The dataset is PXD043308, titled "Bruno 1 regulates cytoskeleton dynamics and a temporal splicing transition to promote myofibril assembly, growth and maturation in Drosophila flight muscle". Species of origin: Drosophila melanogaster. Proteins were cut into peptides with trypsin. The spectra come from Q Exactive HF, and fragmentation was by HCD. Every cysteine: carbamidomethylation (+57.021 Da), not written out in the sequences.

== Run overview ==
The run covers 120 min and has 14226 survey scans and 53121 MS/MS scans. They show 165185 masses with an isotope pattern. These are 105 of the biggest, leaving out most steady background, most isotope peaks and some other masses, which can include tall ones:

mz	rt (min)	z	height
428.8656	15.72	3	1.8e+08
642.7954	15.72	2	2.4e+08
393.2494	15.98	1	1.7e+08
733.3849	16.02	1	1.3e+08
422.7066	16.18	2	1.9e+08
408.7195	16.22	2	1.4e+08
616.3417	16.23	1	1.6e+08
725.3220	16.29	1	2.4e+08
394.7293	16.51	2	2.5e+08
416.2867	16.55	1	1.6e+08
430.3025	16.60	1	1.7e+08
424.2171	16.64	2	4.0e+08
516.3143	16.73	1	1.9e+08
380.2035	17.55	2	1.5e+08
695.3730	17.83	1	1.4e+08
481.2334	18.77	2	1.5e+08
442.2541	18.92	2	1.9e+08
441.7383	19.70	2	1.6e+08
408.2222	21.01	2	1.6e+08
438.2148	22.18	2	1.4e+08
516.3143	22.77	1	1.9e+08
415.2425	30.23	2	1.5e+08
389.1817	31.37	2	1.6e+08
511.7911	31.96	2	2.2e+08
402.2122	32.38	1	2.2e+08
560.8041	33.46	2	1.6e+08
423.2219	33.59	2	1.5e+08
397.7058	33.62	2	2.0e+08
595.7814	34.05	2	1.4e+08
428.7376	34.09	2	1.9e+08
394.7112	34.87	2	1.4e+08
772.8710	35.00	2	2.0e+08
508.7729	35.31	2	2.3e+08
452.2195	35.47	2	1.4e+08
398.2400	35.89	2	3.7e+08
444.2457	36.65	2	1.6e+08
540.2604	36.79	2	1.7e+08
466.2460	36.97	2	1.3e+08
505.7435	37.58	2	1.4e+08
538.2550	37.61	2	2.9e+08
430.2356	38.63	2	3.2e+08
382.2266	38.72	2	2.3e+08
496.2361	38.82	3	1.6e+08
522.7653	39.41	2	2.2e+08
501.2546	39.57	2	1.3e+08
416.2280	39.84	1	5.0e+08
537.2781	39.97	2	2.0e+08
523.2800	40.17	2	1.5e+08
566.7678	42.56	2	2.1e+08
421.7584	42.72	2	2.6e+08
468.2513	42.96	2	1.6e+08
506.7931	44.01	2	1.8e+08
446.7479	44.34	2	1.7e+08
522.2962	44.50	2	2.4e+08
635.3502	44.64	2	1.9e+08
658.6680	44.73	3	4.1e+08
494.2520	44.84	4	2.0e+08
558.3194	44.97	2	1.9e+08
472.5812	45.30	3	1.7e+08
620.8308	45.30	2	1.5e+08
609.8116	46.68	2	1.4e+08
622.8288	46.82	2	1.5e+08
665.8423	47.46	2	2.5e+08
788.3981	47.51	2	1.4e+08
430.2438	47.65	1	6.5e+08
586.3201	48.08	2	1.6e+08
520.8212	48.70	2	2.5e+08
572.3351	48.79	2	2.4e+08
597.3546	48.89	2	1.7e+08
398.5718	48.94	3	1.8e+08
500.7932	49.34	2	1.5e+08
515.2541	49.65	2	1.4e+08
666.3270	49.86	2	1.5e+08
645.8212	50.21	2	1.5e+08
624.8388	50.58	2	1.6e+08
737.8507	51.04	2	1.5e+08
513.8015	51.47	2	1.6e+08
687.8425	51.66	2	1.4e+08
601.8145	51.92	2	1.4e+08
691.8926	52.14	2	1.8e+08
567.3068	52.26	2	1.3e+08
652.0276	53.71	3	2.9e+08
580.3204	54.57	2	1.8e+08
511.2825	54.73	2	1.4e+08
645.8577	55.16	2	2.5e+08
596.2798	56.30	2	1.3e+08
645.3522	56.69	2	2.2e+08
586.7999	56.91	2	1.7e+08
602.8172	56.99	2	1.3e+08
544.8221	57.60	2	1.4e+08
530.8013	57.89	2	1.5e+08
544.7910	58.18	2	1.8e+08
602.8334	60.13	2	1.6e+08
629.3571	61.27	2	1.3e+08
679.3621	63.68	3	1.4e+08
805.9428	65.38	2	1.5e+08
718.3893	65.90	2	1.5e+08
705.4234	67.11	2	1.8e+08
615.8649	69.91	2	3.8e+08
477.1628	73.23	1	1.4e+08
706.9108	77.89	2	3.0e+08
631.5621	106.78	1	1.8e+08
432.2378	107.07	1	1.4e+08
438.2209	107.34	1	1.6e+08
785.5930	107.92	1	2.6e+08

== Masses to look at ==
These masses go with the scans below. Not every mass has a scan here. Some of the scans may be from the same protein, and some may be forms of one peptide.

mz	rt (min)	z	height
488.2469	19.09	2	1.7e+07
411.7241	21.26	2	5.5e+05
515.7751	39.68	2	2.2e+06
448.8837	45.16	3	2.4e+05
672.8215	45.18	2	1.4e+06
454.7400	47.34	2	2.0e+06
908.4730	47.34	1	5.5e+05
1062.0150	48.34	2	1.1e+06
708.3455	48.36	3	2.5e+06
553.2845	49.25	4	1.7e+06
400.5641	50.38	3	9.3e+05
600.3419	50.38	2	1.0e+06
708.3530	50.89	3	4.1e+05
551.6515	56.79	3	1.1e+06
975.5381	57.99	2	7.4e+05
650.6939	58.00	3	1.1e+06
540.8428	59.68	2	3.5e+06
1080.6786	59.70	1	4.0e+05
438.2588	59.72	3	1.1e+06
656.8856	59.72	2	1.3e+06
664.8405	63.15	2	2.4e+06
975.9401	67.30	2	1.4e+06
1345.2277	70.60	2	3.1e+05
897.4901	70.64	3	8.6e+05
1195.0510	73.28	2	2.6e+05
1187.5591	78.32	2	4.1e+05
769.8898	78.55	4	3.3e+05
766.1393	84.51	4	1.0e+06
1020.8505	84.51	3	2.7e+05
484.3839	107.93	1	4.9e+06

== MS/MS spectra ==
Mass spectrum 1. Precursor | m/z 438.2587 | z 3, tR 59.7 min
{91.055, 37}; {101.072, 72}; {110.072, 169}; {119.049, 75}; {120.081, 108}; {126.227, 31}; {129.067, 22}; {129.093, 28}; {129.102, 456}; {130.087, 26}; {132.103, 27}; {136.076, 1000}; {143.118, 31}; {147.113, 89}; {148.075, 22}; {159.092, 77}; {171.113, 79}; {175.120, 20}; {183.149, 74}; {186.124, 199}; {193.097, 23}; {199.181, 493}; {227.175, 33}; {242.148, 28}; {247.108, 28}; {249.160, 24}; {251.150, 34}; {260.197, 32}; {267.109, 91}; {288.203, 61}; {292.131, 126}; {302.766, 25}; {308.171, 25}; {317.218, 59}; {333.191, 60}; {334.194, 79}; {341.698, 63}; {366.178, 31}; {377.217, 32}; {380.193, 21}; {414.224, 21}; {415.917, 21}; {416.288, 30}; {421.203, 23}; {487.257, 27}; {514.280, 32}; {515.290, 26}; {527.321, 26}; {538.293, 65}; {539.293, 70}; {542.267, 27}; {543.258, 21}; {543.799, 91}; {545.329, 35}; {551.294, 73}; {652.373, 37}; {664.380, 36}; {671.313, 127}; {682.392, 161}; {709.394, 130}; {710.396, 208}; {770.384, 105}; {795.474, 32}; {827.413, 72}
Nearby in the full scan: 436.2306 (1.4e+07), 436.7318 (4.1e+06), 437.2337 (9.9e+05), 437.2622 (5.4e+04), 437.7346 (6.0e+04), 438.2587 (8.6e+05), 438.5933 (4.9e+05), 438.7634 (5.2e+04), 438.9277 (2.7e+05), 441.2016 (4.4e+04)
Interpretation: LLGAYLHEVGKL
Reliability: high, 99%
From: Carnosine dipeptidase 2, isoform A (Cndp2, Q8MT58)
Ion assignments: 101.072 int GA-28, 110.072 imm H, 129.067 int GA, 132.103 y1, 136.076 imm Y, 143.118 int LG-28, 171.113 int LG, 186.124 int GK, 199.181 a2, 227.175 b2, 242.148 int LGA, 251.150 int LH, 260.197 y2, 267.109 int HE, 292.131 int GAY, 317.218 y3, 341.698 y6^2+, 366.178 int HEV, 380.193 int LHE, 416.288 y4, 515.290 y9^2+, 527.321 y5-18, 543.258 int YLHE, 543.799 y10^2+, 545.329 y5, 664.380 y6-18, 682.392 y6, 795.474 y7

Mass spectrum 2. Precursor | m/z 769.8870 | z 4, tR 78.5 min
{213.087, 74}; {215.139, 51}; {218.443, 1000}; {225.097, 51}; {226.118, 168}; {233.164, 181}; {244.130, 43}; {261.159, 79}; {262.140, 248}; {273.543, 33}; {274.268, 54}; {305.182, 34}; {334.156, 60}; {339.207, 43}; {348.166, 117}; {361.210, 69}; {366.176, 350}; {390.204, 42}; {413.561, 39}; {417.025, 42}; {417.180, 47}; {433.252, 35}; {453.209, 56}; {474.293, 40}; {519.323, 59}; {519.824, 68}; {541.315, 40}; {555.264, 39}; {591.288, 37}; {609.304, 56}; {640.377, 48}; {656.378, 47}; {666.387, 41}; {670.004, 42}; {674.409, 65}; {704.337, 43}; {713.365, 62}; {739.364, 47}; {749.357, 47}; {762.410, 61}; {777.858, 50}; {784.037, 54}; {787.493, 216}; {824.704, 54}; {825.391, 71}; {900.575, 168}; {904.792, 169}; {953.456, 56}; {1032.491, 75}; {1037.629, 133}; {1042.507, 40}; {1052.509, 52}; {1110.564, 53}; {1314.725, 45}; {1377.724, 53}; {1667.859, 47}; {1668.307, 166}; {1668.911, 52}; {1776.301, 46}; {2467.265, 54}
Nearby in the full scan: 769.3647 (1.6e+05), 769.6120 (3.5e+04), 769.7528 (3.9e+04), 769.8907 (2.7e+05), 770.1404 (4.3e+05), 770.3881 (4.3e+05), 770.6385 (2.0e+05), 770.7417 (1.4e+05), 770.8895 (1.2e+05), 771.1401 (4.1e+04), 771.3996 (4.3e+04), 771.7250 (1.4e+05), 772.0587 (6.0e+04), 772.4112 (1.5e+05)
Interpretation: DLHSGVFGGTVHEAM[+15.9949]PDLCHLLSILVDK
Reliability: fairly high, 90%
From: Carnosine dipeptidase 2, isoform A (Cndp2, Q8MT58)
Ion assignments: 244.130 y2-18, 262.140 y2, 348.166 b3-18, 361.210 y3, 366.176 b3, 453.209 b4, 474.293 y4, 519.323 y9^2+, 519.824 y9^2+ M+1, 591.288 b6-18, 609.304 b6, 674.409 y6, 704.337 b14^2+, 777.858 b15^2+, 787.493 y7, 900.575 y8, 953.456 b10-18, 1037.629 y9, 1052.509 b11-18

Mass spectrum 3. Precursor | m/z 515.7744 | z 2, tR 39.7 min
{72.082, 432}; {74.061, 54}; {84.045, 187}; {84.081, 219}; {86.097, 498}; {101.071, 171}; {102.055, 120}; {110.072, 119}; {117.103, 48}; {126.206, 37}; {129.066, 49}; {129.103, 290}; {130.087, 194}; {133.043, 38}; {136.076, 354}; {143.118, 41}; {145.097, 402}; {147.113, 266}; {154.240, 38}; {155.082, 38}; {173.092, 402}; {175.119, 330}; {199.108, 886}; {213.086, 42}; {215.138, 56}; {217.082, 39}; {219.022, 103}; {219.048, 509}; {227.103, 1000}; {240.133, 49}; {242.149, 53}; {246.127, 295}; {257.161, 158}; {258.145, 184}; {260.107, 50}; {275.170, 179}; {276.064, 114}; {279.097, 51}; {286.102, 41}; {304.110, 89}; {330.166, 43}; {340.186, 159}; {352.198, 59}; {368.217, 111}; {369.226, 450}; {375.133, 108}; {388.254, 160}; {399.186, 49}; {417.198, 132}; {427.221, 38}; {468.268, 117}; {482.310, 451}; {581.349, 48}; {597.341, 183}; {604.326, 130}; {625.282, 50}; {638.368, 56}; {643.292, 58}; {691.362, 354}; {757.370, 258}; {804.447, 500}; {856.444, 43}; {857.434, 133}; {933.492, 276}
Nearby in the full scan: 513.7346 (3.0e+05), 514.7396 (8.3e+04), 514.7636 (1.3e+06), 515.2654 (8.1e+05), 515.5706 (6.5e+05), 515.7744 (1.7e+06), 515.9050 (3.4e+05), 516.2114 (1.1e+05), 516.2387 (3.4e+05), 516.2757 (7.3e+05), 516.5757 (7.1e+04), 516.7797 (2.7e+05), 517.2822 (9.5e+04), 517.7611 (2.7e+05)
Interpretation: PELSSELQK
Reliability: high, 99%
From: Carnosine dipeptidase 2, isoform A (Cndp2, Q8MT58)
Ion assignments: 84.045 imm E-18, 84.081 imm K-17, 86.097 imm L/I, 101.071 imm Q, 102.055 imm E, 129.103 y1-18, 130.087 y1-17, 147.113 y1, 199.108 a2, 217.082 int SE, 227.103 b2, 242.149 int LQ, 257.161 y2-18, 258.145 y2-17, 275.170 y2, 330.166 int ELS, 340.186 b3, 388.254 y3, 417.198 int ELSS, 427.221 b4, 604.326 y5, 625.282 b6-18, 643.292 b6, 691.362 y6, 804.447 y7, 933.492 y8

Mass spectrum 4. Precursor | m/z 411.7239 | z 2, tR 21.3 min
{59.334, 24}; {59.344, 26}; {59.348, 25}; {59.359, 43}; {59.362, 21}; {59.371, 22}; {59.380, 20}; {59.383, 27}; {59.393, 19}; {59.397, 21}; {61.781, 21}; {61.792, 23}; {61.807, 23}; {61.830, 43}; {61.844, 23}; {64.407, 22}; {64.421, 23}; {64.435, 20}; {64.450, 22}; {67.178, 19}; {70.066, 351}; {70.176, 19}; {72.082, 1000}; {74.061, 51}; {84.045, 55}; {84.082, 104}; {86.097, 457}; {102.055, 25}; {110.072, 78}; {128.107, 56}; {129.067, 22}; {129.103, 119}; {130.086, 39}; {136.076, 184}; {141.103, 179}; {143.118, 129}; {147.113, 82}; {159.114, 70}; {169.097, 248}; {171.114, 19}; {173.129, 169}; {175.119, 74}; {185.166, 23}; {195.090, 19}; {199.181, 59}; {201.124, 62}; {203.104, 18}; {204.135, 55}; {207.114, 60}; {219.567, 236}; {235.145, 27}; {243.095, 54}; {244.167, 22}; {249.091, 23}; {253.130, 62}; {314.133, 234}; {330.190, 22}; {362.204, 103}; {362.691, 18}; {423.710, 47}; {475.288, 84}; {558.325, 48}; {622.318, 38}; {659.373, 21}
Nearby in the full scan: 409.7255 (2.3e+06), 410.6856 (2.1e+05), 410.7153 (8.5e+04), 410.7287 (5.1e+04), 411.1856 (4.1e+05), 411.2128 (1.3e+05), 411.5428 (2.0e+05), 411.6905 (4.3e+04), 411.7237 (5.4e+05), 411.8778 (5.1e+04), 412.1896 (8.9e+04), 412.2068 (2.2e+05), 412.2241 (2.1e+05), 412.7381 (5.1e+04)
Interpretation: VTM[+15.9949]LSAGK
Reliability: medium, 70%
From: Carnosine dipeptidase 2, isoform A (Cndp2, Q8MT58), if the peptide is right
Ion assignments: 72.082 imm V, 74.061 imm T, 84.082 imm K-17, 86.097 imm L/I, 129.103 y1-18, 130.086 y1-17, 147.113 y1, 173.129 a2, 201.124 b2, 204.135 y2, 362.204 y4, 475.288 y5, 558.325 y6-64, 622.318 y6, 659.373 y7-64

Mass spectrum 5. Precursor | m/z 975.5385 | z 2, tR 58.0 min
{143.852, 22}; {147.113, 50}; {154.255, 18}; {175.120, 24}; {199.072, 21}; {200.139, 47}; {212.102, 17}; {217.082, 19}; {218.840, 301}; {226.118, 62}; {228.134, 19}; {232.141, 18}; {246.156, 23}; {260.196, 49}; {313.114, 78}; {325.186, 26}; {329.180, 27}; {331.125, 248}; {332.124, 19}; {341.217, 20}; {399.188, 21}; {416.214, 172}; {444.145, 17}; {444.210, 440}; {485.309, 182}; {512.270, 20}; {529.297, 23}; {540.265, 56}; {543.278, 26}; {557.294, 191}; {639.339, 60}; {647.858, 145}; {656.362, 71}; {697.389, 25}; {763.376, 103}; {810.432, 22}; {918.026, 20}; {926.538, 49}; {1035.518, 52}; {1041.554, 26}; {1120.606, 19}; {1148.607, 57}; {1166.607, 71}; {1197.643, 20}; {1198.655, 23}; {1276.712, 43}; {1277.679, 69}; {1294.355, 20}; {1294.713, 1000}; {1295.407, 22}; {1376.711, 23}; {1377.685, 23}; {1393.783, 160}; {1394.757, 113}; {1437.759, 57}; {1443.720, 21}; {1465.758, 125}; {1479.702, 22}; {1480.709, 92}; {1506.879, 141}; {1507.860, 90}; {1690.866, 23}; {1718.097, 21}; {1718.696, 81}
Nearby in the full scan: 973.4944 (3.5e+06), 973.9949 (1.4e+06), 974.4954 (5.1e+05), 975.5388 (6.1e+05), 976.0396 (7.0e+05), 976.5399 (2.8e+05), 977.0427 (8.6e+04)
Interpretation: DTNILVPGVDRDVAPQIK
Reliability: high, 99%
From: Carnosine dipeptidase 2, isoform A (Cndp2, Q8MT58)
Ion assignments: 147.113 y1, 199.072 b2-18, 200.139 int NI-28, 217.082 b2, 226.118 int PQ, 228.134 int NI, 260.196 y2, 313.114 b3-18, 329.180 int TNI, 331.125 b3, 341.217 int NIL, 416.214 a4, 444.210 b4, 485.309 y4, 529.297 a5, 540.265 b5-17, 557.294 b5, 639.339 b6-17, 647.858 y12^2+, 656.362 b6, 697.389 y13^2+, 810.432 b8, 918.026 y17^2+, 926.538 y8, 1041.554 y9, 1197.643 y11, 1198.655 y11 M+1, 1276.712 y12-18, 1277.679 y12-17, 1294.713 y12, 1376.711 b13-18, 1377.685 b13-17, 1393.783 y13, 1437.759 a14, 1465.758 b14, 1506.879 y14, 1690.866 b16

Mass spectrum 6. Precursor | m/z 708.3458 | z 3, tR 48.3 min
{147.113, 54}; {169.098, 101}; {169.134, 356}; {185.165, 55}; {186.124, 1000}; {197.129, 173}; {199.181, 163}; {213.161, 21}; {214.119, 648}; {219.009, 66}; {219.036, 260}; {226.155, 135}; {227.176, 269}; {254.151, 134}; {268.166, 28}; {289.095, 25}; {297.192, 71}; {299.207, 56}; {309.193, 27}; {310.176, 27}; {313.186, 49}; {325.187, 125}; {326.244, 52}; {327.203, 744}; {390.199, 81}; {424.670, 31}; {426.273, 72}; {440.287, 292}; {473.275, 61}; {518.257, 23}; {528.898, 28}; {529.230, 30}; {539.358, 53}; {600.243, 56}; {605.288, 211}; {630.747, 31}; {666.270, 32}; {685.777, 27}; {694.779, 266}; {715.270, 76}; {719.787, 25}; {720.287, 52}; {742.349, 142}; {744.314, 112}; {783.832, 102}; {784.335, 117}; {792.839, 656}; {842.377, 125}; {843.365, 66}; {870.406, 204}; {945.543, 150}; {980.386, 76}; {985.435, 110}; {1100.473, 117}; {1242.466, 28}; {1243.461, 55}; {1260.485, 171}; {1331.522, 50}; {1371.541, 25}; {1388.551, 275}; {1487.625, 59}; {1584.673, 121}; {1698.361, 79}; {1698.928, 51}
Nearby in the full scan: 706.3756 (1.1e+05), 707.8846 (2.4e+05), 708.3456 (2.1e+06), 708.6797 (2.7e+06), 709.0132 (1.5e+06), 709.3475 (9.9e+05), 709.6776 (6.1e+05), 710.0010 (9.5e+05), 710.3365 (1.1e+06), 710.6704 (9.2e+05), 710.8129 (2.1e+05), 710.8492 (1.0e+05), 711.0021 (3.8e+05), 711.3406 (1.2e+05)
Interpretation: NVILVPVGACDDGAHSQNEK
Reliability: high, 99%
From: Carnosine dipeptidase 2, isoform A (Cndp2, Q8MT58)
Ion assignments: 147.113 y1, 169.134 int VP-28, 185.165 int VI-28, 186.124 a2, 197.129 int VP, 199.181 int IL-28, 213.161 int VI, 214.119 b2, 227.176 int IL, 254.151 int PVG, 289.095 int GAC, 299.207 a3, 309.193 b3-18, 310.176 b3-17, 325.187 int PVGA, 326.244 int VIL, 327.203 b3, 390.199 y3, 440.287 b4, 518.257 y4, 539.358 b5, 600.243 int PVGACD, 605.288 y5, 630.747 y11^2+, 666.270 y12^2+, 685.777 y13-18^2+, 694.779 y13^2+, 742.349 y6, 744.314 y14^2+, 783.832 y15-18^2+, 784.335 y15-18^2+ M+1, 792.839 y15^2+, 842.377 y16^2+, 870.406 y8, 985.435 y9, 1243.461 y11-17, 1260.485 y11, 1331.522 y12, 1388.551 y13, 1487.625 y14, 1584.673 y15

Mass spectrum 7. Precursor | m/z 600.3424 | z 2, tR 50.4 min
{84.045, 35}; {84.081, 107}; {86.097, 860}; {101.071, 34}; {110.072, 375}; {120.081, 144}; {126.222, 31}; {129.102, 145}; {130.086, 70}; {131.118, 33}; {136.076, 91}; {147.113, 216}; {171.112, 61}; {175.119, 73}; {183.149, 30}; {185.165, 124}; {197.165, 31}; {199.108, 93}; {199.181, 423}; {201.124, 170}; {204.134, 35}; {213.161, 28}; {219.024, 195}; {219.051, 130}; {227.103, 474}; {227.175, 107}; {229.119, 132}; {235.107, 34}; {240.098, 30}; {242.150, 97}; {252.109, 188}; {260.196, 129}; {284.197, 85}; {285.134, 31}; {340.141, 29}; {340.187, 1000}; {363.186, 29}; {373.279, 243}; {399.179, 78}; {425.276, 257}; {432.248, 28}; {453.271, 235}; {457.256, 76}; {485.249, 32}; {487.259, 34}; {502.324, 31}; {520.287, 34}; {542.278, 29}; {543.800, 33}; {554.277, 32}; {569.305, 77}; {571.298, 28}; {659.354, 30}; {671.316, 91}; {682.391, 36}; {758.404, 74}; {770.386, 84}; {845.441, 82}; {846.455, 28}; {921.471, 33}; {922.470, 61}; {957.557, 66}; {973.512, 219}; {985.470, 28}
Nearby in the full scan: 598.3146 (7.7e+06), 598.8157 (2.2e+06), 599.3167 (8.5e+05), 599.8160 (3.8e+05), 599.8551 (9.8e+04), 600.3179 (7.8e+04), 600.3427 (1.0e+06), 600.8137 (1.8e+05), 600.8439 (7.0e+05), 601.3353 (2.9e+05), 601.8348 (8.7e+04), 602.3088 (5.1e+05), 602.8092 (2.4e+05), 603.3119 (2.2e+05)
Against scan 1, the neutral mass is about 113.08 Da lighter. Shared peaks include that scan's b2. Moved by the same mass: that scan's y2 to 147.113 (y1 here), y3 to 204.134 (y2 here), y5 to 432.248 (y4 here), y6 to 569.305 (y5 here), y7 to 682.391 (y6 here).
Interpretation: LLGAYLHEVGK
Reliability: high, 99%
From: Carnosine dipeptidase 2, isoform A (Cndp2, Q8MT58)
Ion assignments: 84.045 imm E-18, 84.081 imm K-17, 86.097 imm L/I, 110.072 imm H, 129.102 y1-18, 130.086 y1-17, 136.076 imm Y, 147.113 y1, 199.181 a2, 204.134 y2, 227.175 b2, 242.150 int LGA, 284.197 b3, 432.248 y4, 485.249 int AYLH, 487.259 y9^2+, 543.800 y10^2+, 569.305 y5, 682.391 y6, 973.512 y9

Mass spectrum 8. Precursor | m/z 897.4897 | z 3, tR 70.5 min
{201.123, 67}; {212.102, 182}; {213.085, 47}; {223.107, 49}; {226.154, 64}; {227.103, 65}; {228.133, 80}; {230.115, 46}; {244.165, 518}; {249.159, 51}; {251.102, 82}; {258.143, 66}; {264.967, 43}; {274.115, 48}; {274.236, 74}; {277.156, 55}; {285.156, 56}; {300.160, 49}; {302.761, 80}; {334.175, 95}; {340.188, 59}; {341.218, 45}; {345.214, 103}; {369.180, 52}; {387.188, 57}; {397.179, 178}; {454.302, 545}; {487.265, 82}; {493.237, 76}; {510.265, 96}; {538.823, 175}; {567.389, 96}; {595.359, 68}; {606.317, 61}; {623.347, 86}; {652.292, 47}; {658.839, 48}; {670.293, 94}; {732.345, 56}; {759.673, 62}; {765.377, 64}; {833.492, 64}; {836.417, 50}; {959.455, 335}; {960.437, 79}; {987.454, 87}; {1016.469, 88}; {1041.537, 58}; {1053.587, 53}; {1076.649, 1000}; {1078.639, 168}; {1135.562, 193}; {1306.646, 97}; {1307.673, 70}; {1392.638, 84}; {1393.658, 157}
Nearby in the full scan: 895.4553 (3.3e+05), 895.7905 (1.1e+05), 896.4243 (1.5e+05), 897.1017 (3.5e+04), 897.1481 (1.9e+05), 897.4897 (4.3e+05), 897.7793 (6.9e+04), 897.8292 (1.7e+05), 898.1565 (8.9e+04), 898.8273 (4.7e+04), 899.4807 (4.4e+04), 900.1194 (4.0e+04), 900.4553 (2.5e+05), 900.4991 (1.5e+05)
Interpretation: SLGAETELADVGQQTLPNGQIIPLPK as its M+1 isotope
Reliability: fairly high, 90%
From: Carnosine dipeptidase 2, isoform A (Cndp2, Q8MT58)
Ion assignments: 201.123 b2, 212.102 int PN, 226.154 y2-18, 230.115 int QT, 244.165 y2, 258.143 b3, 285.156 int VGQ, 397.179 int PNGQ, 454.302 y4, 510.265 int PNGQI, 538.823 y10^2+, 567.389 y5, 595.359 y11^2+, 623.347 int PNGQII, 670.293 b7-18, 987.454 b10, 1076.649 y10

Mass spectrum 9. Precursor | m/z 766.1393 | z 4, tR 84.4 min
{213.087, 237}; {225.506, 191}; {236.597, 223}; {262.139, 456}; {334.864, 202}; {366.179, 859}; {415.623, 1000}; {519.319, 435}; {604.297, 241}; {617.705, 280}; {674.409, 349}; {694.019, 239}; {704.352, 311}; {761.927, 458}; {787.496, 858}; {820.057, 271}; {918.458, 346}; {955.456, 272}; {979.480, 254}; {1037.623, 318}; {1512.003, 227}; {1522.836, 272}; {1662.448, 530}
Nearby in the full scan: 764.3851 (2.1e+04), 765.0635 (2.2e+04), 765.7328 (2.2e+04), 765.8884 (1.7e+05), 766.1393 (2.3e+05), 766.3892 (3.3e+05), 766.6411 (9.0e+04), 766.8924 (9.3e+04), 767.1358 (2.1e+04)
Interpretation: DLHSGVFGGTVHEAMPDLCHLLSILVDK as its M+1 isotope
Reliability: fairly high, 90%
From: Carnosine dipeptidase 2, isoform A (Cndp2, Q8MT58)
Ion assignments: 213.087 int PD, 262.139 y2, 366.179 b3, 519.319 y9^2+, 604.297 b12^2+, 674.409 y6, 761.927 y13^2+, 787.496 y7, 918.458 y16-18^2+, 1037.623 y9, 1522.836 y13

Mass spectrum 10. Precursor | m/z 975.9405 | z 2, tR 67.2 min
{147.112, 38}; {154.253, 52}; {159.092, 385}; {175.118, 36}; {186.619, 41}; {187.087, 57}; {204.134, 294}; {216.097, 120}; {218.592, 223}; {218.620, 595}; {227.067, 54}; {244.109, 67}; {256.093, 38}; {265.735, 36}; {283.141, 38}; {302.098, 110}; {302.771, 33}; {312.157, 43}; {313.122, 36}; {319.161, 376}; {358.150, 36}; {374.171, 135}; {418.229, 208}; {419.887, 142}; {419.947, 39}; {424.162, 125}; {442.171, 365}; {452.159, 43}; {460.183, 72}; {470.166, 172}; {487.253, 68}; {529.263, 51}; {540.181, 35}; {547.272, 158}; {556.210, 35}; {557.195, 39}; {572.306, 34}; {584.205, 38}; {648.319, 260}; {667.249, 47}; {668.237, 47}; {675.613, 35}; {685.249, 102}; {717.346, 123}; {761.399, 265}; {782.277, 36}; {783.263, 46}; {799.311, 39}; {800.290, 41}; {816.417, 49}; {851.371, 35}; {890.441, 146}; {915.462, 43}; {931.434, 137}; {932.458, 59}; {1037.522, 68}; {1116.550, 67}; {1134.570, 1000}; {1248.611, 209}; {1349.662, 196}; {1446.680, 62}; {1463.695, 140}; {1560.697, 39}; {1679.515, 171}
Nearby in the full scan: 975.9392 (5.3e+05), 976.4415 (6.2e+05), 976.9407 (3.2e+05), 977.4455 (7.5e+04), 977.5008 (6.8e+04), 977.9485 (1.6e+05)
Interpretation: EDGWNTNPFELTEVDGK
Reliability: high, 99%
From: Carnosine dipeptidase 2, isoform A (Cndp2, Q8MT58)
Ion assignments: 147.112 y1, 159.092 imm W, 204.134 y2, 216.097 int NT, 227.067 b2-18, 244.109 int GW, 302.098 b3, 319.161 y3, 358.150 int GWN, 374.171 int PFE, 418.229 y4, 470.166 b4-18, 487.253 int PFEL, 529.263 y5-18, 547.272 y5, 584.205 b5-18, 648.319 y6, 685.249 b6-18, 717.346 int PFELTE, 761.399 y7, 800.290 b7-17, 890.441 y8, 1037.522 y9, 1116.550 y10-18, 1134.570 y10, 1248.611 y11, 1349.662 y12, 1446.680 y13-17, 1463.695 y13

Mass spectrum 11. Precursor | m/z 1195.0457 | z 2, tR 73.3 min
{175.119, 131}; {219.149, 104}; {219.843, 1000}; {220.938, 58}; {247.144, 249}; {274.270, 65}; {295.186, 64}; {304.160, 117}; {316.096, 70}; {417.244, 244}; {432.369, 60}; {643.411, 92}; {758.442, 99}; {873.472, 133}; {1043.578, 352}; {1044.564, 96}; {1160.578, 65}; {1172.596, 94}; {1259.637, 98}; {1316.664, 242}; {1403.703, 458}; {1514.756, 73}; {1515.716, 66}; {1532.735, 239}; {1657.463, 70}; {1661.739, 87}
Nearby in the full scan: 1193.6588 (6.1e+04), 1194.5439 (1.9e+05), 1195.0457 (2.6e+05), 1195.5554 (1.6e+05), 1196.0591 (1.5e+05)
Interpretation: FVFEGM[+15.9949]EESGSEGLDDLLLER as its M+1 isotope
Reliability: high, 99%
From: Carnosine dipeptidase 2, isoform A (Cndp2, Q8MT58)
Ion assignments: 175.119 y1, 219.149 a2, 247.144 b2, 304.160 y2, 417.244 y3, 643.411 y5, 758.442 y6, 873.472 y7, 1043.578 y9, 1172.596 y10, 1259.637 y11, 1316.664 y12, 1403.703 y13, 1514.756 y14-18, 1515.716 y14-17, 1532.735 y14

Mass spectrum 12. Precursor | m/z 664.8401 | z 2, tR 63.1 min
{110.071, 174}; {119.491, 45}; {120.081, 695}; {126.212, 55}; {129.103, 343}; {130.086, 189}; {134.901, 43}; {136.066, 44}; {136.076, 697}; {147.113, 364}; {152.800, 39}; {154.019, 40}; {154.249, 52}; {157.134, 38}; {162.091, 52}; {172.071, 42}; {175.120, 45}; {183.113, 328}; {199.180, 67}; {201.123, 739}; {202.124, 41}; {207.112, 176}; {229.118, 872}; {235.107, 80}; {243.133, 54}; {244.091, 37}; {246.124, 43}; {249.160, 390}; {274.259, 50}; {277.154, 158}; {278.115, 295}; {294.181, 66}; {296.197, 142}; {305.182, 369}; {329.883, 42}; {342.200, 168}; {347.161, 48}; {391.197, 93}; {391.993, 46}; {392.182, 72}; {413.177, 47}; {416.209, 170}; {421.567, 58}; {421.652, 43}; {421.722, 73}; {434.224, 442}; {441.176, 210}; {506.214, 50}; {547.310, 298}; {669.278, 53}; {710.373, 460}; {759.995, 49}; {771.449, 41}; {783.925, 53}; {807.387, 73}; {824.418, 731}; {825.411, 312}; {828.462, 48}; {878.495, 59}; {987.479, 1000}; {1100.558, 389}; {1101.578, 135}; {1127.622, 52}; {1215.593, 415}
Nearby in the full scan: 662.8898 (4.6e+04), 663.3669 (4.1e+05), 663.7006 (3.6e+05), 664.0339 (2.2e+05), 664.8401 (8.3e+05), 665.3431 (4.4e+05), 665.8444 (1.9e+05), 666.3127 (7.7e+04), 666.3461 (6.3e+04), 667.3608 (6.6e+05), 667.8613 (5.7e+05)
Interpretation: IDIYNYIEGTK
Reliability: high, 99%
From: Carnosine dipeptidase 2, isoform A (Cndp2, Q8MT58)
Ion assignments: 129.103 y1-18, 130.086 y1-17, 136.076 imm Y, 147.113 y1, 201.123 a2, 202.124 a2 M+1, 229.118 b2, 243.133 int IE, 249.160 int IY-28, 277.154 int IY, 278.115 int YN, 305.182 y3, 342.200 b3, 391.197 int IYN, 392.182 int DIY, 416.209 y4-18, 434.224 y4, 441.176 int YNY, 547.310 y5, 710.373 y6, 807.387 y7-17, 824.418 y7, 987.479 y8, 1100.558 y9, 1215.593 y10

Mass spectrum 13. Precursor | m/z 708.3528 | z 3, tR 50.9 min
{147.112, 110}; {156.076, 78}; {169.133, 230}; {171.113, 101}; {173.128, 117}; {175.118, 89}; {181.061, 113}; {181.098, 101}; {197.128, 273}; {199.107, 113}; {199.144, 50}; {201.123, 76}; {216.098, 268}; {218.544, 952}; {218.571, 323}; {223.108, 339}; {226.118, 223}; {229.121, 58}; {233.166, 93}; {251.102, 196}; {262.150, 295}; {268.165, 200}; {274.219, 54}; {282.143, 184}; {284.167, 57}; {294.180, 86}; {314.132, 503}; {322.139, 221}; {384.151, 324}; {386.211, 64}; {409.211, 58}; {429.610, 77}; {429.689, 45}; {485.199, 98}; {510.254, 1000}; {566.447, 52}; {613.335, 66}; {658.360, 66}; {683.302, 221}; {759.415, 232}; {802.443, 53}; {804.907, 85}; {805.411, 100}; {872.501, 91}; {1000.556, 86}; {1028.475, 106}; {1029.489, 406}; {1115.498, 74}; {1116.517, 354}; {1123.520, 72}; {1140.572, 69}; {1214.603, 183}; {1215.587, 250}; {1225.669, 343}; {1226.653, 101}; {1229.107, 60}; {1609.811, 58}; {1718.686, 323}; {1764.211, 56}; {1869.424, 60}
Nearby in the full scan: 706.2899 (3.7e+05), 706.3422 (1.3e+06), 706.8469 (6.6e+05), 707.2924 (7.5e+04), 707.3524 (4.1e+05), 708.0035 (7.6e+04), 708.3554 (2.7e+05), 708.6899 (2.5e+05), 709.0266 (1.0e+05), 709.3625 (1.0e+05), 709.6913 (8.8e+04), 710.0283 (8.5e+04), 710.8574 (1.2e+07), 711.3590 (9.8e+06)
Interpretation: SQPTTPNGDPQQLTFNLHK
Reliability: fairly high, 90%
From: SD10469p (Dmel\CG8468, Q7K1L4)
Ion assignments: 147.112 y1, 216.098 b2, 284.167 y2, 613.335 y10^2+, 658.360 y5, 759.415 y6, 804.907 y14^2+, 805.411 y14^2+ M+1, 872.501 y7, 1000.556 y8, 1123.520 b11, 1225.669 y10

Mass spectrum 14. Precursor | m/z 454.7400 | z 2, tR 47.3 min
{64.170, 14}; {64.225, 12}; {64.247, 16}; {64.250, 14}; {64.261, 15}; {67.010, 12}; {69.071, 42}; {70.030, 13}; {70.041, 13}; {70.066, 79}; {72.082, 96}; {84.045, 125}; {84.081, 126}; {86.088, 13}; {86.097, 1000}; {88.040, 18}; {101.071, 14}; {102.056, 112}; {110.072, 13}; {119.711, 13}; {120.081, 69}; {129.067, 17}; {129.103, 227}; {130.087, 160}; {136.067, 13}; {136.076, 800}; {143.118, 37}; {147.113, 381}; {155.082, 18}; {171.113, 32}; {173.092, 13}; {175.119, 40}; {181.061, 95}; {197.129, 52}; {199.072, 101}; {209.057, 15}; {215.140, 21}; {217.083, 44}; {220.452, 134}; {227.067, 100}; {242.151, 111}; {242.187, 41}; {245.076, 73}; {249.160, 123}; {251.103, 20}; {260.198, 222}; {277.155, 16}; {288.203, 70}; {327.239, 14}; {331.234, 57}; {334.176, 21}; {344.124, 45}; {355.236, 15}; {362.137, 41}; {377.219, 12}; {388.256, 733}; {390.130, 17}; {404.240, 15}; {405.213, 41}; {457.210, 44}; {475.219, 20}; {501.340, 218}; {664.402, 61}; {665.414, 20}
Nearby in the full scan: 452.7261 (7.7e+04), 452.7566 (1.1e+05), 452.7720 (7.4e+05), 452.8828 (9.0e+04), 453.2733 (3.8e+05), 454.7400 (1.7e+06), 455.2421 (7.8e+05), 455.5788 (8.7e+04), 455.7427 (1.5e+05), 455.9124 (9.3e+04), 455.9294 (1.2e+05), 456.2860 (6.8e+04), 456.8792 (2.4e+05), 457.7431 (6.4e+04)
Interpretation: EDYIGALK
Reliability: high, 99%
From: Carnosine dipeptidase 2, isoform A (Cndp2, Q8MT58)
Ion assignments: 84.045 imm E-18, 84.081 imm K-17, 86.097 imm L/I, 88.040 imm D, 101.071 int GA-28, 102.056 a1, 129.067 int GA, 129.103 y1-18, 130.087 y1-17, 136.076 imm Y, 143.118 int IG-28, 147.113 y1, 171.113 int IG, 217.083 a2, 227.067 b2-18, 242.151 int IGA, 242.187 y2-18, 245.076 b2, 249.160 int YI-28, 260.198 y2, 277.155 int YI, 331.234 y3, 334.176 int YIG, 355.236 int IGAL, 388.256 y4, 390.130 b3-18, 405.213 int YIGA, 501.340 y5, 664.402 y6

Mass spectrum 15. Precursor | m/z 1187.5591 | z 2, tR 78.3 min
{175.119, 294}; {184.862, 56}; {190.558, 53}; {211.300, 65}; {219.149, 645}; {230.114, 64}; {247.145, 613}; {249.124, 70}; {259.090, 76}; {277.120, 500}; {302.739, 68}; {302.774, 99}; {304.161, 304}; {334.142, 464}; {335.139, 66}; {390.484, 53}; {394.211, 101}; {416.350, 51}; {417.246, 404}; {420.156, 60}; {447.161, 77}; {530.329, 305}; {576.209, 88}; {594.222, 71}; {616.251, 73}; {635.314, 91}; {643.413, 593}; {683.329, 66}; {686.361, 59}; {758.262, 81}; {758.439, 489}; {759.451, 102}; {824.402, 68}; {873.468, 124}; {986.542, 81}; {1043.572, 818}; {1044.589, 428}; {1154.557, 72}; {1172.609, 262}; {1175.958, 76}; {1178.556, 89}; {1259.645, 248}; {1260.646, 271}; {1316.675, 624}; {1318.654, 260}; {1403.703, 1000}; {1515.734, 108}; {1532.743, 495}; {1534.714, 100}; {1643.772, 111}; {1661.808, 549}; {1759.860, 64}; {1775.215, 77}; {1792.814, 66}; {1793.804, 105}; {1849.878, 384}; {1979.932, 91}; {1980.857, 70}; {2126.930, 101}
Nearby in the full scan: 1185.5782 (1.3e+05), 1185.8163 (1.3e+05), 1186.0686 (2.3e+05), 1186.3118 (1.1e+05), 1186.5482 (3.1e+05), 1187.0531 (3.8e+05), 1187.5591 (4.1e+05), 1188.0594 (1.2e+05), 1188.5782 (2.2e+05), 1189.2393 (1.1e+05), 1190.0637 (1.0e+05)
Interpretation: FVFEGMEESGSEGLDDLLLER as its M+2 isotope
Reliability: high, 99%
From: Carnosine dipeptidase 2, isoform A (Cndp2, Q8MT58)
Ion assignments: 175.119 y1, 219.149 a2, 247.145 b2, 249.124 int FE-28, 259.090 int EE, 277.120 int FE, 304.161 y2, 334.142 int FEG, 394.211 b3, 417.246 y3, 530.329 y4, 643.413 y5, 758.439 y6, 873.468 y7, 986.542 y8, 1043.572 y9, 1172.609 y10, 1259.645 y11, 1260.646 y11 M+1, 1316.675 y12, 1403.703 y13, 1515.734 y14-17, 1532.743 y14, 1643.772 y15-18, 1792.814 y16, 1793.804 y16 M+1

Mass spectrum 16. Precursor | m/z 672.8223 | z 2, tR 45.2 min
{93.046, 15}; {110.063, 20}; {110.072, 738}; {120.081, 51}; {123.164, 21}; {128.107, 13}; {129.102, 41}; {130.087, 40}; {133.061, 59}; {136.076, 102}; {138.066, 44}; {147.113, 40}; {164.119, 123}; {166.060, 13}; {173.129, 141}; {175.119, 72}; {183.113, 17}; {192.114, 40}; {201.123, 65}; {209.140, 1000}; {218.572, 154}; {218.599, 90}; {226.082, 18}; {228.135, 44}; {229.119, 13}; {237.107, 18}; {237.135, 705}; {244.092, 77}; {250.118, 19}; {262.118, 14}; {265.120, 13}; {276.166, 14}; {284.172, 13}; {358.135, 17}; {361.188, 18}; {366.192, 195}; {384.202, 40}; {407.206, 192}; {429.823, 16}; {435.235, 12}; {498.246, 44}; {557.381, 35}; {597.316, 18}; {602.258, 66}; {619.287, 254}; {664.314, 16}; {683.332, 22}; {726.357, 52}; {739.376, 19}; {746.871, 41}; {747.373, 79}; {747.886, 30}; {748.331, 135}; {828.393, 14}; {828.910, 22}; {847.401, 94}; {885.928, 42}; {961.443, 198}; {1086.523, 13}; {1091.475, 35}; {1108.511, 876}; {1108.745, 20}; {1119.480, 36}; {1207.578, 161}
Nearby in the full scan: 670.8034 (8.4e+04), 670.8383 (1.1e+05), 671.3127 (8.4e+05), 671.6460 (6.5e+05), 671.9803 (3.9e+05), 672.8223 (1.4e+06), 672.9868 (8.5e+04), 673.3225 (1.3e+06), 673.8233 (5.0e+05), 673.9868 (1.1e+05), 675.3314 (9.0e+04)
Interpretation: HVFNVEPDMTR
Reliability: high, 99%
From: Carnosine dipeptidase 2, isoform A (Cndp2, Q8MT58)
Ion assignments: 110.072 imm H, 120.081 imm F, 175.119 y1, 201.123 int VE-28, 209.140 a2, 229.119 int VE, 237.135 b2, 262.118 int FN, 276.166 y2, 361.188 int VFN, 366.192 b3-18, 384.202 b3, 407.206 y3, 498.246 b4, 597.316 b5, 602.258 y5-17, 619.287 y5, 664.314 precursor-17^2+, 726.357 b6, 748.331 y6, 847.401 y7, 961.443 y8, 1091.475 y9-17, 1108.511 y9, 1207.578 y10

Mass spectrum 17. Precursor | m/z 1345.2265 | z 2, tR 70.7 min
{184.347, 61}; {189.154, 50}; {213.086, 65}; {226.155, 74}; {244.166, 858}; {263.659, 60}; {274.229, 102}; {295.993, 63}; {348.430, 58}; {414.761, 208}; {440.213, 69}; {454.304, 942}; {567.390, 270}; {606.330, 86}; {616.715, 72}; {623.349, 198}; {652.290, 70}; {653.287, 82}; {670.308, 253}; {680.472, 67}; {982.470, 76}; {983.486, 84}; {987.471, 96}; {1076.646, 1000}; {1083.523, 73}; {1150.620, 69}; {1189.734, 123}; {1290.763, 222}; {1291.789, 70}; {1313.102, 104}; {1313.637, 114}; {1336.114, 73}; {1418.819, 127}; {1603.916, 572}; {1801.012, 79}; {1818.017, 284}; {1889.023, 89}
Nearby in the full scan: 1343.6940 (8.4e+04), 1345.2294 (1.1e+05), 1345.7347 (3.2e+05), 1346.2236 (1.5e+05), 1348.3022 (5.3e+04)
Interpretation: SLGAETELADVGQQTLPNGQIIPLPK
Reliability: fairly high, 90%
From: Carnosine dipeptidase 2, isoform A (Cndp2, Q8MT58)
Ion assignments: 226.155 y2-18, 244.166 y2, 440.213 b5-18, 454.304 y4, 567.390 y5, 623.349 int PNGQII, 670.308 b7-18, 680.472 y6, 987.471 b10, 1076.646 y10, 1189.734 y11, 1603.916 y15, 1818.017 y17

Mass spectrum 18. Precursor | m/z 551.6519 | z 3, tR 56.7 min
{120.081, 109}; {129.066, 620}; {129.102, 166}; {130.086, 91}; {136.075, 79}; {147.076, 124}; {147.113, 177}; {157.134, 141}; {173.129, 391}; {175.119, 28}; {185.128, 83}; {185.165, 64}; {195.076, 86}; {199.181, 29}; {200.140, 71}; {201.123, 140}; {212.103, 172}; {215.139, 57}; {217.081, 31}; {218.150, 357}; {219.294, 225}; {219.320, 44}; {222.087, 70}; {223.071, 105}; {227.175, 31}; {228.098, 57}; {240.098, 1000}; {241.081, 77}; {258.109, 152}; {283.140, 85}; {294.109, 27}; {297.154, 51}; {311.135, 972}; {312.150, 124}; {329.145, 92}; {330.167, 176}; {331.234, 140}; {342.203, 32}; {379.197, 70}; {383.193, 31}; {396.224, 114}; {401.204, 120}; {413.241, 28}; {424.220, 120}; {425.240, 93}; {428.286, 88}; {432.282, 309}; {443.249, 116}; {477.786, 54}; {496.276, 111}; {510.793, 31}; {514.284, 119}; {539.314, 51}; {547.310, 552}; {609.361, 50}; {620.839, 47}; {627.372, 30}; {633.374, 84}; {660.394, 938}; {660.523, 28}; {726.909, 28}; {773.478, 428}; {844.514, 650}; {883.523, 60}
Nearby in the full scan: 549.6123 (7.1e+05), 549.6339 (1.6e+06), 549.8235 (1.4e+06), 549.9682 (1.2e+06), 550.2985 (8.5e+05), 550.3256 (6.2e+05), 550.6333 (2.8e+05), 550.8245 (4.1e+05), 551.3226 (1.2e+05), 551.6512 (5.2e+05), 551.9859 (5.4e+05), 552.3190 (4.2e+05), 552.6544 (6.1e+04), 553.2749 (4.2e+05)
Interpretation: TVLVYGHLDVQPALK
Reliability: fairly high, 85%
From: Carnosine dipeptidase 2, isoform A (Cndp2, Q8MT58)
Ion assignments: 129.102 y1-18, 130.086 y1-17, 136.075 imm Y, 147.113 y1, 173.129 a2, 201.123 b2, 331.234 y3, 428.286 y4, 510.793 y9^2+, 620.839 y11^2+, 726.909 y13^2+, 883.523 y8

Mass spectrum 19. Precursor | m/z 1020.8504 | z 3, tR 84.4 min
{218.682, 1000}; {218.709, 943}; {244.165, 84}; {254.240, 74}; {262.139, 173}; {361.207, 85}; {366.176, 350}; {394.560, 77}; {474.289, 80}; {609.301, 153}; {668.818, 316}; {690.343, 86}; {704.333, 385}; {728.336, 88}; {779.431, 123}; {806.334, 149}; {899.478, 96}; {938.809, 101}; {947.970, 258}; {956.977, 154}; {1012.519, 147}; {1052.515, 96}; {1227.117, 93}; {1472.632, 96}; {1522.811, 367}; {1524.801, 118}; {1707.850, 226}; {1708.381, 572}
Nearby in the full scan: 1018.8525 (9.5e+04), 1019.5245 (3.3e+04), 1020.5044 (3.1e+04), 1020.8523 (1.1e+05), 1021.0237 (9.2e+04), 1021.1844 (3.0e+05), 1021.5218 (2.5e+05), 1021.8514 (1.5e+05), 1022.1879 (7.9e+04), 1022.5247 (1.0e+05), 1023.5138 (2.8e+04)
Against scan 2, this peptide measures about 15.99 Da lighter. The peaks in common include that scan's b3, b6, b14^2+, y2, y3 and y4.
Interpretation: DLHSGVFGGTVHEAMPDLCHLLSILVDK
Reliability: fairly high, 90%
From: Carnosine dipeptidase 2, isoform A (Cndp2, Q8MT58)
Ion assignments: 262.139 y2, 361.207 y3, 366.176 b3, 474.289 y4, 609.301 b6, 668.818 b13^2+, 704.333 b14^2+, 1052.515 b11-18, 1522.811 y13

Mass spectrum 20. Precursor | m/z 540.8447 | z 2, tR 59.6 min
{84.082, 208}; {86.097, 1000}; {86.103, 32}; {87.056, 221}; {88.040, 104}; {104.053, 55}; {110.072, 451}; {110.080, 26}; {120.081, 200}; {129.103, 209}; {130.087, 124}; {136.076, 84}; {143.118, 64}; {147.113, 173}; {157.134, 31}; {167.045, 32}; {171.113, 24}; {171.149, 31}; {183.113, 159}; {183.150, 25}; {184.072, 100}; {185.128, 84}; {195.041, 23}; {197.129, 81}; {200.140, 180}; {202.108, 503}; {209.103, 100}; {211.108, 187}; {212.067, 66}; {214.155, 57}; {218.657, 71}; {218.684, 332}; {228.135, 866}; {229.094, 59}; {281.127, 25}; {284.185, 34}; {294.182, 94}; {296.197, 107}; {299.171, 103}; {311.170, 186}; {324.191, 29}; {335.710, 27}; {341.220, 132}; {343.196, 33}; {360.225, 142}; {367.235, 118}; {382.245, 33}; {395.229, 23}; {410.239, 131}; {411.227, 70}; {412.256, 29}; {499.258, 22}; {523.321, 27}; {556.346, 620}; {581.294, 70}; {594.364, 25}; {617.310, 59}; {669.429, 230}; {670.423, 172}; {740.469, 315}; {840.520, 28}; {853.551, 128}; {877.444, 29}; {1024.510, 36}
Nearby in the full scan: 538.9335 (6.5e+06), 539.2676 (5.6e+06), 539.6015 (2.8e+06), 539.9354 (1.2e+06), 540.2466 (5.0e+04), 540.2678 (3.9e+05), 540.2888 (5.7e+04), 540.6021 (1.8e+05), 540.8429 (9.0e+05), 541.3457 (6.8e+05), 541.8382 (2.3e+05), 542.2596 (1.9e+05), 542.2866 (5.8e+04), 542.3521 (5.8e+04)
Interpretation: LNIALPVNVK
Reliability: high, 99%
From: Carnosine dipeptidase 2, isoform A (Cndp2, Q8MT58)
Ion assignments: 84.082 imm K-17, 86.097 imm L/I, 87.056 imm N, 129.103 y1-18, 130.087 y1-17, 147.113 y1, 157.134 int IA-28, 185.128 int IA, 197.129 int PV, 200.140 a2, 211.108 b2-17, 228.135 b2, 299.171 int NIA, 311.170 int PVN, 324.191 b3-17, 341.220 b3, 343.196 y3-17, 360.225 y3, 395.229 b4-17, 410.239 int PVNV, 412.256 b4, 556.346 y5, 669.429 y6, 740.469 y7, 853.551 y8

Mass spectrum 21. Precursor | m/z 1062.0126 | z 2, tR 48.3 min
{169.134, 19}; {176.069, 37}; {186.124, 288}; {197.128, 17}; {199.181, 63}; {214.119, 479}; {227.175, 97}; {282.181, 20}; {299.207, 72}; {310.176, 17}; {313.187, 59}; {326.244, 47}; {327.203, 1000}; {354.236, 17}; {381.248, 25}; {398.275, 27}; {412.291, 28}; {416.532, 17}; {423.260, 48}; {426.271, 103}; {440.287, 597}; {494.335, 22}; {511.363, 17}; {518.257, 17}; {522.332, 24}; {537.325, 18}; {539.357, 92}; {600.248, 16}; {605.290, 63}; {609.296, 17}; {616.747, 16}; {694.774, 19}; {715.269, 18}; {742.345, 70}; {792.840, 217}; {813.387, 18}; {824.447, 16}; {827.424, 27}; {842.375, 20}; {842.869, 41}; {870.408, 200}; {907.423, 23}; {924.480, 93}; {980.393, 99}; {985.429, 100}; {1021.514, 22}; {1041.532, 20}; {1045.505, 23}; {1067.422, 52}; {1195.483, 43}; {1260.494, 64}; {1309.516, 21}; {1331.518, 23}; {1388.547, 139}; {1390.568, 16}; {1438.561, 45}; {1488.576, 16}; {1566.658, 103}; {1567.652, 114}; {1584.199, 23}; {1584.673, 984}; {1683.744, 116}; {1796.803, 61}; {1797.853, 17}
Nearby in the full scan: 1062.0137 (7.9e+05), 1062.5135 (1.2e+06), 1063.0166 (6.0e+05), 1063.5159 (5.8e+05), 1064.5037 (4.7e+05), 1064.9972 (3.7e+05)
The same neutral mass as scan 6, at another charge and at about the same time. The peaks in common include that scan's y9, y11, y12, y13, y13^2+, y15, y15^2+ and y16^2+.
Interpretation: NVILVPVGACDDGAHSQNEK
Reliability: high, 99%
From: Carnosine dipeptidase 2, isoform A (Cndp2, Q8MT58)
Ion assignments: 169.134 int VP-28, 186.124 a2, 197.128 int VP, 199.181 int IL-28, 214.119 b2, 227.175 int IL, 299.207 a3, 310.176 b3-17, 326.244 int VIL, 327.203 b3, 412.291 a4, 423.260 b4-17, 440.287 b4, 511.363 a5, 518.257 y4, 522.332 b5-17, 539.357 b5, 600.248 int PVGACD, 605.290 y5, 694.774 y13^2+, 742.345 y6, 792.840 y15^2+, 813.387 y7, 842.375 y16^2+, 870.408 y8, 985.429 y9, 1260.494 y11, 1331.518 y12, 1388.547 y13, 1566.658 y15-18, 1567.652 y15-17, 1584.673 y15, 1683.744 y16, 1796.803 y17

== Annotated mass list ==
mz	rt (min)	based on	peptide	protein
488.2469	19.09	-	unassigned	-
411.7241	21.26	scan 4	VTM[+15.9949]LSAGK (uncertain)	Cndp2, if the peptide is right
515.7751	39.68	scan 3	PELSSELQK	Cndp2
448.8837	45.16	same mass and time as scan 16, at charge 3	HVFNVEPDMTR	Cndp2
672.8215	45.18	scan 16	HVFNVEPDMTR	Cndp2
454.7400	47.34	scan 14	EDYIGALK	Cndp2
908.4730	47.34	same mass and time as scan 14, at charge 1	EDYIGALK	Cndp2
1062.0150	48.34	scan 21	NVILVPVGACDDGAHSQNEK	Cndp2
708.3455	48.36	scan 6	NVILVPVGACDDGAHSQNEK	Cndp2
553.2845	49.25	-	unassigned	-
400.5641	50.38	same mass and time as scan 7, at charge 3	LLGAYLHEVGK	Cndp2
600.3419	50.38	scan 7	LLGAYLHEVGK	Cndp2
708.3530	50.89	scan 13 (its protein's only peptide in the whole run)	SQPTTPNGDPQQLTFNLHK	SD10469p (Q7K1L4) (rests on one peptide)
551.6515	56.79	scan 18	TVLVYGHLDVQPALK	Cndp2
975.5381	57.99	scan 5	DTNILVPGVDRDVAPQIK	Cndp2
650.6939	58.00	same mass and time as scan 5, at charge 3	DTNILVPGVDRDVAPQIK	Cndp2
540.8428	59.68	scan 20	LNIALPVNVK	Cndp2
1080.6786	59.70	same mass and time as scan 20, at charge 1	LNIALPVNVK	Cndp2
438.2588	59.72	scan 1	LLGAYLHEVGKL	Cndp2
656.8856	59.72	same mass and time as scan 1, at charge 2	LLGAYLHEVGKL	Cndp2
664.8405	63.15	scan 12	IDIYNYIEGTK	Cndp2
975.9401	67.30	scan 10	EDGWNTNPFELTEVDGK	Cndp2
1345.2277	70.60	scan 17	SLGAETELADVGQQTLPNGQIIPLPK	Cndp2
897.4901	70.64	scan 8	SLGAETELADVGQQTLPNGQIIPLPK as its M+1 isotope	Cndp2
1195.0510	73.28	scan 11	FVFEGM[+15.9949]EESGSEGLDDLLLER as its M+1 isotope	Cndp2
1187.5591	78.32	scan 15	FVFEGMEESGSEGLDDLLLER as its M+2 isotope	Cndp2
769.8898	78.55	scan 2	DLHSGVFGGTVHEAM[+15.9949]PDLCHLLSILVDK	Cndp2
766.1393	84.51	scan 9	DLHSGVFGGTVHEAMPDLCHLLSILVDK as its M+1 isotope	Cndp2
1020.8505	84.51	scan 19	DLHSGVFGGTVHEAMPDLCHLLSILVDK	Cndp2
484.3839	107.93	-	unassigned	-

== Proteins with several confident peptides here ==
- Scans 1, 2, 3, 5, 6, 7, 8, 9, 10, 11, 12, 14, 15, 16, 17, 18, 19, 20 and 21: 14 peptides of Carnosine dipeptidase 2, isoform A (Cndp2, Q8MT58). These scans cover residues 2-10, 20-27, 58-83, 97-128, 154-184, 230-275, 408-418 and 436-478 of its 478 residues. Scan 4 may belong here too.